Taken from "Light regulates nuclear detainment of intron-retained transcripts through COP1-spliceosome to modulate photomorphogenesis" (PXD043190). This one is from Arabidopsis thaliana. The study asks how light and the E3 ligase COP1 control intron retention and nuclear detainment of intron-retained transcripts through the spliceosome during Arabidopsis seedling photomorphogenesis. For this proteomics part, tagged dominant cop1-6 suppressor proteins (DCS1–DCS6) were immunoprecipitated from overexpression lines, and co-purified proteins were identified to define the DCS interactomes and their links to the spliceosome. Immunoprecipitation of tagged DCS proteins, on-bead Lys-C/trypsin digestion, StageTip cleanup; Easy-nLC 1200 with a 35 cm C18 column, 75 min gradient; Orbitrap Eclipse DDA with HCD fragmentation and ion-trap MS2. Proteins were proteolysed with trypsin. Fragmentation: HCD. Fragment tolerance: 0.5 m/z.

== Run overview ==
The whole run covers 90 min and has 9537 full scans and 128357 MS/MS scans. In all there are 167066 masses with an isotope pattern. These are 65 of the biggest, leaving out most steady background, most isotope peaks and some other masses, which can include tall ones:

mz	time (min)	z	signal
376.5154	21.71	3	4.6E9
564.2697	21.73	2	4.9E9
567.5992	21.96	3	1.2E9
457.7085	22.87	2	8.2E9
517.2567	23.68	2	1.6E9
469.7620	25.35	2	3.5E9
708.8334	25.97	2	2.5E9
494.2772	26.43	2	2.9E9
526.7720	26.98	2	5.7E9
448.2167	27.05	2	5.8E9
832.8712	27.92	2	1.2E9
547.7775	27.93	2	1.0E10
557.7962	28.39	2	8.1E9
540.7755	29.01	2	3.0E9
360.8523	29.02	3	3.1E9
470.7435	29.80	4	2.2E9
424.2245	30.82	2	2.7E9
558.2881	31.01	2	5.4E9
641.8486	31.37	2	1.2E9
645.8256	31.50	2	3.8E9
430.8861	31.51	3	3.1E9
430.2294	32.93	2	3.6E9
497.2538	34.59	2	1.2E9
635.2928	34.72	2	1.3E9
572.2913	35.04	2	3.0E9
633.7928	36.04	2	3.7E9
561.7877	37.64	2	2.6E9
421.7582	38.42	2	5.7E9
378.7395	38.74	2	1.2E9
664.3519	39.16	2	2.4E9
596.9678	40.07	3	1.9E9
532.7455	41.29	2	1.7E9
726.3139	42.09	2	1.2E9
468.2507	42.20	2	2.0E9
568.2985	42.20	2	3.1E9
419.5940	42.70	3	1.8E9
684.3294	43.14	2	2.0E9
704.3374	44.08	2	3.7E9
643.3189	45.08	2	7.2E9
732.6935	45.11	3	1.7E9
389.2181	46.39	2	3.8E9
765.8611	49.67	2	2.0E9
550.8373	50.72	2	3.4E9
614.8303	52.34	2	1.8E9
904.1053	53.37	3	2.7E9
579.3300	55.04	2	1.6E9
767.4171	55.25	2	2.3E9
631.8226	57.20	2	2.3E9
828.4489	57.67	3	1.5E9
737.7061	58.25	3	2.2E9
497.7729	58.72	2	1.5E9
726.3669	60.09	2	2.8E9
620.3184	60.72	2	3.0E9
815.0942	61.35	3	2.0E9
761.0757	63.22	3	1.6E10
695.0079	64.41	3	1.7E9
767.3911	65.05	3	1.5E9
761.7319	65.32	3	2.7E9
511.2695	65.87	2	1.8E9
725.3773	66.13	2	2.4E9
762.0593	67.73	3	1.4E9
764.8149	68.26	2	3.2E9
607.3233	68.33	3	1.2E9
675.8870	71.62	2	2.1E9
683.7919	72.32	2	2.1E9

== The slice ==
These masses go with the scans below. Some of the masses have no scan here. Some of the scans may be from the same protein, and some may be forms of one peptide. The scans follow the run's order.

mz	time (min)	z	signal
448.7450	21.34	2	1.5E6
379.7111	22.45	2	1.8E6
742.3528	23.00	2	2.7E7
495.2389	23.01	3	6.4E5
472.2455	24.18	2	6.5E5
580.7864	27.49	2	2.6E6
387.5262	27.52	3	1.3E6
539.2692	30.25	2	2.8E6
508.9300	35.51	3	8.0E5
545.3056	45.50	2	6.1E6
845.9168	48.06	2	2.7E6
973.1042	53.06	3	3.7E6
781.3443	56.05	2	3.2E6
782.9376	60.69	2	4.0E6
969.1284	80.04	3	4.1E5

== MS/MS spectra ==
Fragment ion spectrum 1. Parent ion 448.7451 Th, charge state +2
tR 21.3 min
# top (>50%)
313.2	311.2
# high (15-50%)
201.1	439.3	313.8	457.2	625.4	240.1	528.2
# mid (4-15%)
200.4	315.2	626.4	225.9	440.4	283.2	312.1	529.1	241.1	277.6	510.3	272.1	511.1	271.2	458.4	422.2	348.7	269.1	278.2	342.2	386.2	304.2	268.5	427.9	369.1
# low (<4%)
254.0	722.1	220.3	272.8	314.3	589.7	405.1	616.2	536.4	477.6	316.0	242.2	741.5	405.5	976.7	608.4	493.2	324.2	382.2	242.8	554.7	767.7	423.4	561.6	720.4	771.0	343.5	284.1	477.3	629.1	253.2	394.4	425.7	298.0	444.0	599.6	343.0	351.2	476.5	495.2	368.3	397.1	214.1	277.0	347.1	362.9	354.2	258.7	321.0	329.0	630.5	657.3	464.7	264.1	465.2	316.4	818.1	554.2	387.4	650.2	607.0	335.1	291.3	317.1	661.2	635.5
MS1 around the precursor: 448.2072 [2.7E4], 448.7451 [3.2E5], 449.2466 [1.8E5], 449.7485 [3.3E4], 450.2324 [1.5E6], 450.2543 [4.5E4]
Peptide candidates: {"EAAPAAAKPA": "99%"}
Protein: 14-3-3-like protein GF14 chi (GRF1, P42643)
Peak labels:
mz,ion
315.2,y3
386.2,y4
457.2,y5
528.2,y6
625.4,y7
313.2,y7^2
348.7,y8^2
201.1,b2
272.1,b3
369.1,b4
510.3,y6-18
608.4,y7-17
422.2,b5-18
493.2,b6-18
439.3,precursor-18^2
423.4,b5-18+i
458.4,y5+i
626.4,y7+i

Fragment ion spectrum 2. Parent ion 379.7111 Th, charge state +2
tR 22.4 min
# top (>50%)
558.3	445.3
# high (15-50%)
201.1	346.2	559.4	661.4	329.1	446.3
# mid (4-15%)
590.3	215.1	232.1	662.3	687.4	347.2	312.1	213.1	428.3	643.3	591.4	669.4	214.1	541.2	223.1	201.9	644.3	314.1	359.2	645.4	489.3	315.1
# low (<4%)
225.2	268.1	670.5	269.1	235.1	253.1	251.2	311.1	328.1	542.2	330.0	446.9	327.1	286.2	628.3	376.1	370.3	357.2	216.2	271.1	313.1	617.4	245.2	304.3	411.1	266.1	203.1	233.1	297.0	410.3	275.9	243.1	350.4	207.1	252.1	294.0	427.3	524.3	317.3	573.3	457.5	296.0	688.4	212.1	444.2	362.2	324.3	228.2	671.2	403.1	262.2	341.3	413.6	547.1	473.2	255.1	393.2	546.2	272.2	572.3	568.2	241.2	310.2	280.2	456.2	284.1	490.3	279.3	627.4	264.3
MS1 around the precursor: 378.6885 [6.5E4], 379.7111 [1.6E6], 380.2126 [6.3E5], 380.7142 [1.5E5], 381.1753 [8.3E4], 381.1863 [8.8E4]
Peptide candidates: {"AELVNGR": "98%"}
Protein: Chlorophyll a-b binding protein 4, chloroplastic (LHCA4, P27521)
Peak labels:
mz,ion
232.1,y2
346.2,y3
445.3,y4
558.3,y5
687.4,y6
201.1,b2
314.1,b3
215.1,y2-17
329.1,y3-17
669.4,y6-18
286.2,a3
446.3,y4+i
559.4,y5+i
688.4,y6+i

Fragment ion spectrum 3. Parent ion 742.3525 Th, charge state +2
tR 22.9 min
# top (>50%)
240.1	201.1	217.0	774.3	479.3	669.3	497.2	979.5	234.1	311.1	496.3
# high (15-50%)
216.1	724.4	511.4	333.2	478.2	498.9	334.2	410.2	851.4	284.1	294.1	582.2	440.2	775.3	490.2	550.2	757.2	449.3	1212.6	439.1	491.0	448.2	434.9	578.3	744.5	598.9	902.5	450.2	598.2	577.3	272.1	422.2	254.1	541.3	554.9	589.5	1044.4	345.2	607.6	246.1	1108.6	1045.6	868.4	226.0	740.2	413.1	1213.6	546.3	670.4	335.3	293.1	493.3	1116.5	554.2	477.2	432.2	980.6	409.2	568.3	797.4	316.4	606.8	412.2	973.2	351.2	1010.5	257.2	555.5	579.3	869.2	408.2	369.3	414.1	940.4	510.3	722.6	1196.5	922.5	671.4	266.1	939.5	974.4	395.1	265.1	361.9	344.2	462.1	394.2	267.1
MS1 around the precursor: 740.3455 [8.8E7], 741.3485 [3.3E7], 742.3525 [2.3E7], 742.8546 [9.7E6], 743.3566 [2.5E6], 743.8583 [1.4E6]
Compared with scan 1, the neutral mass is about 587.21 Da heavier. Shared peaks include that scan's b2, b3 and b4. Shifted by that mass, divided by the ion's charge: that scan's y3 to 902.5 (y8 here), y5 to 1044.4 (y10 here), y7 to 1212.6 (y12 here), y7^2 to 606.8 (y12^2 here).
Peptide candidates: {"EAAPAAAKPADEQQS": "99%"}
Protein: 14-3-3-like protein GF14 chi (GRF1, P42643)
Peak labels:
mz,ion
234.1,y2
774.3,y7
902.5,y8
1044.4,y10
1212.6,y12
606.8,y12^2
201.1,b2
272.1,b3
369.3,b4
440.2,b5
511.4,b6
582.2,b7
344.2,y3-18
345.2,y3-17
254.1,b3-18
351.2,b4-18
422.2,b5-18
493.3,b6-18
412.2,a5
775.3,y7+i
1213.6,y12+i

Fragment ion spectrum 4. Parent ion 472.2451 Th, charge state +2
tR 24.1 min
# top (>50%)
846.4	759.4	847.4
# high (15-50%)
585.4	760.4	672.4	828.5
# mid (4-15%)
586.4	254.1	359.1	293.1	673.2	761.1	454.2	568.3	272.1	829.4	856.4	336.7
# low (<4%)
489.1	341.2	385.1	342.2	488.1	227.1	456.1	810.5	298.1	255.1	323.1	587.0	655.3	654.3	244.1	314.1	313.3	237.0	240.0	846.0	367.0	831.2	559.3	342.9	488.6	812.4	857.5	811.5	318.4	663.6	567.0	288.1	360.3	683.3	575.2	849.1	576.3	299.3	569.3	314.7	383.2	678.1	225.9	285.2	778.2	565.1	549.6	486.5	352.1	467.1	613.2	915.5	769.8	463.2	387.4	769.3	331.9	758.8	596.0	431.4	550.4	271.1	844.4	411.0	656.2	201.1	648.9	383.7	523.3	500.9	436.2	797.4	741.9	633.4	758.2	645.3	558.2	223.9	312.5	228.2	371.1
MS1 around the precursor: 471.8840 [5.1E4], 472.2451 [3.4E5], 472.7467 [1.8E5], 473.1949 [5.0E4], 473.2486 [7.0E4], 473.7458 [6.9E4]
Peptide candidates: {"PSSSPEAIR": "99%"}
Protein: 26S proteasome non-ATPase regulatory subunit 11 homolog (RPN6, Q9LP45)
Peak labels:
mz,ion
585.4,y5
672.4,y6
336.7,y6^2
759.4,y7
846.4,y8
272.1,b3
359.1,b4
568.3,y5-17
654.3,y6-18
655.3,y6-17
828.5,y8-18
254.1,b3-18
244.1,a3
360.3,b4+i
569.3,y5-17+i
586.4,y5+i
673.2,y6+i
760.4,y7+i
847.4,y8+i

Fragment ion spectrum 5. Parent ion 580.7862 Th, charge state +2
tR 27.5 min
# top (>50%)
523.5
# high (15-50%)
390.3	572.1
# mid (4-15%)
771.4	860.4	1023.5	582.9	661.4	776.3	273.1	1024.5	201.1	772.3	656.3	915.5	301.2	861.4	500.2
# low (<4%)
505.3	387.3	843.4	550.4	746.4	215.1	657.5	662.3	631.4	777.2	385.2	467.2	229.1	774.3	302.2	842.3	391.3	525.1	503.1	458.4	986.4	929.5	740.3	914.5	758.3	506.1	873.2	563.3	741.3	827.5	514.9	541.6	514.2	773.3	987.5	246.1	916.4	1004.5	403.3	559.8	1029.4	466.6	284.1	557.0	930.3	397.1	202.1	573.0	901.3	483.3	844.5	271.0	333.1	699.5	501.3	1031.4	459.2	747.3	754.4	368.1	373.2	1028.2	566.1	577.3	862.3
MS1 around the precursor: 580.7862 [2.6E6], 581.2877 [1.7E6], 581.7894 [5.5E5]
Peptide candidates: {"DLRDGVDASGR": "99%"}
Protein: Photosystem II 10 kDa polypeptide, chloroplastic (PSBR, P27202)
Peak labels:
mz,ion
390.3,y4
505.3,y5
661.4,y7
776.3,y8
523.5,y10^2
229.1,b2
385.2,b3
500.2,b4
656.3,b6
771.4,b7
842.3,b8
929.5,b9
986.4,b10
215.1,y2-17
301.2,y3-18
915.5,y9-17
201.1,a2
391.3,y4+i
501.3,b4+i
657.5,b6+i
662.3,y7+i
772.3,b7+i
777.2,y8+i
916.4,y9-17+i
930.3,b9+i
987.5,b10+i

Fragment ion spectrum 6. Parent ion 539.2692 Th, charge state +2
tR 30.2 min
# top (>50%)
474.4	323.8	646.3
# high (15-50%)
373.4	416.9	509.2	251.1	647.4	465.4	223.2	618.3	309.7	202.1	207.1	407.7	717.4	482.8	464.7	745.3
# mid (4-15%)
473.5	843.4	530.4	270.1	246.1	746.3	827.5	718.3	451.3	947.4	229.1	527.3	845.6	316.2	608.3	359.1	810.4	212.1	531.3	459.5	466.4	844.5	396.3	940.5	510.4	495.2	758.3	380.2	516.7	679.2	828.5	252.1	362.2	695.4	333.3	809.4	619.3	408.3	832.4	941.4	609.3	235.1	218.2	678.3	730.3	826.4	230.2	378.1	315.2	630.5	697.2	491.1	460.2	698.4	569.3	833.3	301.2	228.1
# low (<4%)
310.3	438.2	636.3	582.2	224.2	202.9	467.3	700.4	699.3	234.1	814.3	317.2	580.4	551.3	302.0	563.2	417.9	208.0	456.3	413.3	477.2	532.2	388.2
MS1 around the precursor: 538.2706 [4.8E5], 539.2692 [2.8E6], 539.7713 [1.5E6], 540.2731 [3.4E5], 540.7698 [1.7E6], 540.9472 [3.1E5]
Peptide candidates: {"HLEEHVSNL": "99%"}
Protein: 26S proteasome non-ATPase regulatory subunit 14 homolog (RPN11, Q9LT08)
Peak labels:
mz,ion
246.1,y2
333.3,y3
569.3,y5
827.5,y7
940.5,y8
251.1,b2
380.2,b3
509.2,b4
646.3,b5
323.8,b5^2
745.3,b6
373.4,b6^2
832.4,b7
416.9,b7^2
229.1,y2-17
315.2,y3-18
316.2,y3-17
551.3,y5-18
809.4,y7-18
810.4,y7-17
362.2,b3-18
814.3,b7-18
223.2,a2
717.4,a6
530.4,precursor-18^2
647.4,b5+i
828.5,y7+i
941.4,y8+i

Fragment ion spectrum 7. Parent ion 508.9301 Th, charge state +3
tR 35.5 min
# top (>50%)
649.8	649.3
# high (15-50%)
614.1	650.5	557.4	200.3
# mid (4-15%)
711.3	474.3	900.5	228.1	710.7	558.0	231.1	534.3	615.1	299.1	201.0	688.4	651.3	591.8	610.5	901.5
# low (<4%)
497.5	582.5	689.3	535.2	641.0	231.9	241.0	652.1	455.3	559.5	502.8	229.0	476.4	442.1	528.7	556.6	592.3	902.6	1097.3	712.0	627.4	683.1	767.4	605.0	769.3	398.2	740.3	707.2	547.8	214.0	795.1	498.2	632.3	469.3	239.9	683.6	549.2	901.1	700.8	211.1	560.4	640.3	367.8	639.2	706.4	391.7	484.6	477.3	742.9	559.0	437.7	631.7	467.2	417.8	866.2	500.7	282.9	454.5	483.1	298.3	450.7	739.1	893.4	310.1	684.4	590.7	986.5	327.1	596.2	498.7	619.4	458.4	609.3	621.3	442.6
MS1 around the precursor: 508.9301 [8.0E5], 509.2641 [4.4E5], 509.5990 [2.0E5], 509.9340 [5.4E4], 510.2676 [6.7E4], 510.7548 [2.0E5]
Peptide candidates: {"NIAIGRPDEATRPD": "98%"}
Protein: Aquaporin TIP1-1 (TIP1-1, P25818)
Peak labels:
mz,ion
231.1,y2
688.4,y6
900.5,y8
528.7,y9^2
557.4,y10^2
614.1,y11^2
649.8,y12^2
228.1,b2
299.1,b3
200.3,a2

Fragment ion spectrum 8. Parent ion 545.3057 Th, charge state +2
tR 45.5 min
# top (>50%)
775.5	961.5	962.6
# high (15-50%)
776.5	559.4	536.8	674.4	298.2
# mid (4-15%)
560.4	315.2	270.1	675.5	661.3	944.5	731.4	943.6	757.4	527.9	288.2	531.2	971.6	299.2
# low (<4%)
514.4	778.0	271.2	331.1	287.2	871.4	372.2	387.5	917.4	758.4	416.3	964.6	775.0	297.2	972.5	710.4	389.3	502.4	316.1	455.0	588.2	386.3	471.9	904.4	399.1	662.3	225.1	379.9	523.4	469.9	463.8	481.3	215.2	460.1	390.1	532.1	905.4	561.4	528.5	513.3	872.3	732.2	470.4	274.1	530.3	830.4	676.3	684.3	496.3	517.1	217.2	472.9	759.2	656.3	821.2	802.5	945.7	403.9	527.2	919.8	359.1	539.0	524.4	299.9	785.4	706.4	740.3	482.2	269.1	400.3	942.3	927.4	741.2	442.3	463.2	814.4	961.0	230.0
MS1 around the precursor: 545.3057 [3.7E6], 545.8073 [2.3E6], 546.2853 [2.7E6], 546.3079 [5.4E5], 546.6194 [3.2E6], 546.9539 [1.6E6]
Peptide candidates: {"KWTDGLTLR": "99%"}
Protein: 26S proteasome non-ATPase regulatory subunit 14 homolog (RPN11, Q9LT08)
Peak labels:
mz,ion
288.2,y2
389.3,y3
502.4,y4
559.4,y5
674.4,y6
775.5,y7
961.5,y8
315.2,b2
416.3,b3
531.2,b4
588.2,b5
270.1,y2-18
372.2,y3-17
757.4,y7-18
943.6,y8-18
944.5,y8-17
297.2,b2-18
298.2,b2-17
287.2,a2
532.1,b4+i
560.4,y5+i
675.5,y6+i
776.5,y7+i
962.6,y8+i

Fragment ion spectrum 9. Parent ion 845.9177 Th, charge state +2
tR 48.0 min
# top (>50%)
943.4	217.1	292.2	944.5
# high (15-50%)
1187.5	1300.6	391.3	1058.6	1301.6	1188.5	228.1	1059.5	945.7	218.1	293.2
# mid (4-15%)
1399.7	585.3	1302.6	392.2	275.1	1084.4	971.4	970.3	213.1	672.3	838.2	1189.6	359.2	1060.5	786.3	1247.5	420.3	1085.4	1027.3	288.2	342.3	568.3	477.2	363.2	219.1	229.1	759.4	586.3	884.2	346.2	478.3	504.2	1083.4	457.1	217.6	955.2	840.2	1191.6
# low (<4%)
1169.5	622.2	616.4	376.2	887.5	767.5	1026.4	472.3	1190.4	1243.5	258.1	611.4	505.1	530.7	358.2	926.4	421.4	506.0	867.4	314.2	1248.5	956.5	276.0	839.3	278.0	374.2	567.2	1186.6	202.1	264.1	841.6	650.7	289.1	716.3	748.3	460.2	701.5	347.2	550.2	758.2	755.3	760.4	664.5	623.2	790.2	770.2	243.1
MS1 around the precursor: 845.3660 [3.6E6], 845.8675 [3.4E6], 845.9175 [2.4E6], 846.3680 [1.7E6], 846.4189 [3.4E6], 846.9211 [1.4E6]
Relative to scan 4, the neutral mass is about 747.35 Da heavier. Shared peaks include scan 4's y5, y6 and y7.
Peptide candidates: {"YQVLEDPSSSPEAIR": "99%"}
Protein: 26S proteasome non-ATPase regulatory subunit 11 homolog (RPN6, Q9LP45)
Peak labels:
mz,ion
288.2,y2
359.2,y3
585.3,y5
672.3,y6
759.4,y7
943.4,y9
472.3,y9^2
1058.6,y10
1187.5,y11
1300.6,y12
1399.7,y13
292.2,b2
391.3,b3
504.2,b4
748.3,b6
568.3,y5-17
926.4,y9-17
1169.5,y11-18
275.1,b2-17
374.2,b3-17
616.4,b5-17
1186.6,b11-17
264.1,a2
363.2,a3
586.3,y5+i
760.4,y7+i
944.5,y9+i
1188.5,y11+i
1301.6,y12+i

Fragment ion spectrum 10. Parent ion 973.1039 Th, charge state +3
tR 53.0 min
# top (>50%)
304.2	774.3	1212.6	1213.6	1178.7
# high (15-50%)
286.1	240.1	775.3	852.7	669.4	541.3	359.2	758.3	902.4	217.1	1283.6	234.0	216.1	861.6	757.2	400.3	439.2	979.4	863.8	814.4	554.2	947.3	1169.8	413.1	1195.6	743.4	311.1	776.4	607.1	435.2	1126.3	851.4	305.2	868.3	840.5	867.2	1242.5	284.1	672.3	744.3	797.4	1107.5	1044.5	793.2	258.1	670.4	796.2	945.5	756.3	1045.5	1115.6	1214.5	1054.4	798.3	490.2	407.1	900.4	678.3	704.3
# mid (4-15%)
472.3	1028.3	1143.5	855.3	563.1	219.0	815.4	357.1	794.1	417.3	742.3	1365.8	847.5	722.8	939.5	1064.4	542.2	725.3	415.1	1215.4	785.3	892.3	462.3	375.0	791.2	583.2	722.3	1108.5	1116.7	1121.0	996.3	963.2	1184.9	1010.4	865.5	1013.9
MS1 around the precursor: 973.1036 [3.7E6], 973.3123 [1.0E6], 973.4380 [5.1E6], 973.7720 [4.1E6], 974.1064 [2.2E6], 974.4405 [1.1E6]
Relative to scan 3, the neutral mass is about 1433.60 Da heavier. The peaks in common include scan 3's y2, y7, y8, y10 and y12.
Peptide candidates: {"TSDMQDDVADDIKEAAPAAAKPADEQQS": "99%"}
Protein: 14-3-3-like protein GF14 chi (GRF1, P42643)
Peak labels:
mz,ion
234.0,y2
774.3,y7
902.4,y8
1044.5,y10
1115.6,y11
1212.6,y12
1283.6,y13
742.3,y15^2
304.2,b3
563.1,b5
793.2,b7
892.3,b8
852.7,b25^3
216.1,y2-18
217.1,y2-17
756.3,y7-18
1195.6,y12-17
286.1,b3-18
407.1,a4
678.3,b6 or y14^2
1121.0,b22^2 or y22^2
775.3,y7+i
1116.7,y11+i
1213.6,y12+i

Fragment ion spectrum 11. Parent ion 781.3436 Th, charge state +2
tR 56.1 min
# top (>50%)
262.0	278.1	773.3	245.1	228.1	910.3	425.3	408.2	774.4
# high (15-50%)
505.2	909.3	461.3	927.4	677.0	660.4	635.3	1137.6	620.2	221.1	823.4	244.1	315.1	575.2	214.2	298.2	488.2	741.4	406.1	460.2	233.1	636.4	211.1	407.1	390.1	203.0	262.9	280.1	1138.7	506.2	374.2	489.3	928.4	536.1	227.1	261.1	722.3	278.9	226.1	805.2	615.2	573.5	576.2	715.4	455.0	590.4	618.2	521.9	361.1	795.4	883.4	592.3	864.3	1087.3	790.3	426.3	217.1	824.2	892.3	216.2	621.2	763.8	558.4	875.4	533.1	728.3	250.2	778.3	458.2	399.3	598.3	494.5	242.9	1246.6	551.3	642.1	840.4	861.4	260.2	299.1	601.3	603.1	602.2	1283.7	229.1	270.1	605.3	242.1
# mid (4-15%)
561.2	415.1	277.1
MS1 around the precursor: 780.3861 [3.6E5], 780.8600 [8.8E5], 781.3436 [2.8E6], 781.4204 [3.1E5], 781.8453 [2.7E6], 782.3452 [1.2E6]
Peptide candidates: {"YGANVDGYSPIYNE": "99%"}
Protein: Photosystem II 10 kDa polypeptide, chloroplastic (PSBR, P27202)
Peak labels:
mz,ion
262.0,y2
425.3,y3
635.3,y5
722.3,y6
221.1,b2
406.1,b4
505.2,b5
620.2,b6
840.4,b8
927.4,b9
1137.6,b11
203.0,b2-18
488.2,b5-17
603.1,b6-17
909.3,b9-18
592.3,a6
426.3,y3+i
621.2,b6+i
928.4,b9+i
1138.7,b11+i

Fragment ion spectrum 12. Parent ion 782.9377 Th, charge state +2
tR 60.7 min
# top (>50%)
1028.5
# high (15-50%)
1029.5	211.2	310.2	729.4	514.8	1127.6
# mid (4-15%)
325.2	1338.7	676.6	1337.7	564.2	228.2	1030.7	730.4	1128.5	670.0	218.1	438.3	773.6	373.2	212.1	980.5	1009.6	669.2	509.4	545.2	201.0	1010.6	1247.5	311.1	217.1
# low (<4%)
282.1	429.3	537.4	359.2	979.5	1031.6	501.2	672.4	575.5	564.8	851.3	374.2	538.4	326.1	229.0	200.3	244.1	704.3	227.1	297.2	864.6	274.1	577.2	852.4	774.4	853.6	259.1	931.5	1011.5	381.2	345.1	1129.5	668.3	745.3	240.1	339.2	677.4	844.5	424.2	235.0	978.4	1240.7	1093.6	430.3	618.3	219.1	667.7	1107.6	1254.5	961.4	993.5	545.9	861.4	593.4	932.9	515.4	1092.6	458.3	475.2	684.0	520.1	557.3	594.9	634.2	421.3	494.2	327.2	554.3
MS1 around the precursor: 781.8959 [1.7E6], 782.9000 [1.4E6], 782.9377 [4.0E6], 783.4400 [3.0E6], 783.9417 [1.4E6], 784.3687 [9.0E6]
Peptide candidates: {"NLPIVPSDGPISTVR": "99%"}
Protein: Pyrrolidone-carboxylate peptidase (AN1_LOCUS4820, A0A654EUU9)
Peak labels:
mz,ion
274.1,y2
575.5,y5
672.4,y6
729.4,y7
844.5,y8
931.5,y9
1028.5,y10
514.8,y10^2
1127.6,y11
564.2,y11^2
1240.7,y12
1337.7,y13
228.2,b2
325.2,b3
438.3,b4
537.4,b5
557.3,y5-18
211.2,b2-17
421.3,b4-17
297.2,a3
509.4,a5
730.4,y7+i
1029.5,y10+i
1128.5,y11+i

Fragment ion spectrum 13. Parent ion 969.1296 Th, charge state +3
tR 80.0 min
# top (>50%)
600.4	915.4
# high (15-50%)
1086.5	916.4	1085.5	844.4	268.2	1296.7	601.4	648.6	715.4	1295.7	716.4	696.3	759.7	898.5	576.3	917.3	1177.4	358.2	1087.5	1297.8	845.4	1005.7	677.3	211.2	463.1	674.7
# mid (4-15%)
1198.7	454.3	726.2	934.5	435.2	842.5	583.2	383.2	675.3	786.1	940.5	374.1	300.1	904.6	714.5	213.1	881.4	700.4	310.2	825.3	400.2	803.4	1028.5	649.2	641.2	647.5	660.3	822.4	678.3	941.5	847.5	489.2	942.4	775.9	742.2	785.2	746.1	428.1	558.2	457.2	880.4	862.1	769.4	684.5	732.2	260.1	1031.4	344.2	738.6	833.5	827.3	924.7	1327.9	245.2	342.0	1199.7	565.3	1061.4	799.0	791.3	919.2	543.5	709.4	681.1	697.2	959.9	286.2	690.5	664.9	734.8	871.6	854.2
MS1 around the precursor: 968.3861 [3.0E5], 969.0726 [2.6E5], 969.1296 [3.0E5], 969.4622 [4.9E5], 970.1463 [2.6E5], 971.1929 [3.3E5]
Peptide candidates: {"SPDYLTGSLAGDNGFDPLGLAEDPENLK": "99%"}
Protein: Chlorophyll a-b binding protein 4, chloroplastic (LHCA4, P27521)
Peak labels:
mz,ion
260.1,y2
374.1,y3
600.4,y5
715.4,y6
844.4,y7
915.4,y8
1028.5,y9
1085.5,y10
1198.7,y11
1295.7,y12
1086.5,y21^2
300.1,b3
463.1,b4
576.3,b5
677.3,b6
934.5,b9
1177.4,b12
674.7,b14^2
1031.4,b21^2
803.4,b8-18
601.4,y5+i
845.4,y7+i
916.4,y8+i
1199.7,y11+i

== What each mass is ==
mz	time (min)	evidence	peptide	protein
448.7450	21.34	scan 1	EAAPAAAKPA	GRF1
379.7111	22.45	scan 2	AELVNGR	LHCA4
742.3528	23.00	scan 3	EAAPAAAKPADEQQS	GRF1
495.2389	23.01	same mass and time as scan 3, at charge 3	EAAPAAAKPADEQQS	GRF1
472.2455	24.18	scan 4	PSSSPEAIR	RPN6
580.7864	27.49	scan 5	DLRDGVDASGR	PSBR
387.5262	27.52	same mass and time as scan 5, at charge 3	DLRDGVDASGR	PSBR
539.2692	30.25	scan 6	HLEEHVSNL	RPN11
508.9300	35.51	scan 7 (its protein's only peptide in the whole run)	NIAIGRPDEATRPD	TIP1-1 (rests on one peptide)
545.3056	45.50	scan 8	KWTDGLTLR	RPN11
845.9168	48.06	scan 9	YQVLEDPSSSPEAIR	RPN6
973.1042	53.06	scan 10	TSDMQDDVADDIKEAAPAAAKPADEQQS	GRF1
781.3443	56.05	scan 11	YGANVDGYSPIYNE	PSBR
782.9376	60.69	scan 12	NLPIVPSDGPISTVR	Pyrrolidone-carboxylate peptidase (A0A654EUU9)
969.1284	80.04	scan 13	SPDYLTGSLAGDNGFDPLGLAEDPENLK	LHCA4

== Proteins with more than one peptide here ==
- Scans 1, 3 and 10: 3 peptides of 14-3-3-like protein GF14 chi (GRF1, P42643). These scans cover residues 240-267 of its 267 residues.
- Scans 2 and 13: 2 peptides of Chlorophyll a-b binding protein 4, chloroplastic (LHCA4, P27521). These scans cover residues 63-90 and 95-101 of its 251 residues.
- Scans 4 and 9: 2 peptides of 26S proteasome non-ATPase regulatory subunit 11 homolog (RPN6, Q9LP45). These scans cover residues 27-41 of its 419 residues.
- Scans 5 and 11: 2 peptides of Photosystem II 10 kDa polypeptide, chloroplastic (PSBR, P27202). These scans cover residues 60-70 and 84-97 of its 140 residues.
- Scans 6 and 8: 2 peptides of 26S proteasome non-ATPase regulatory subunit 14 homolog (RPN11, Q9LT08). These scans cover residues 223-231 and 282-290 of its 308 residues.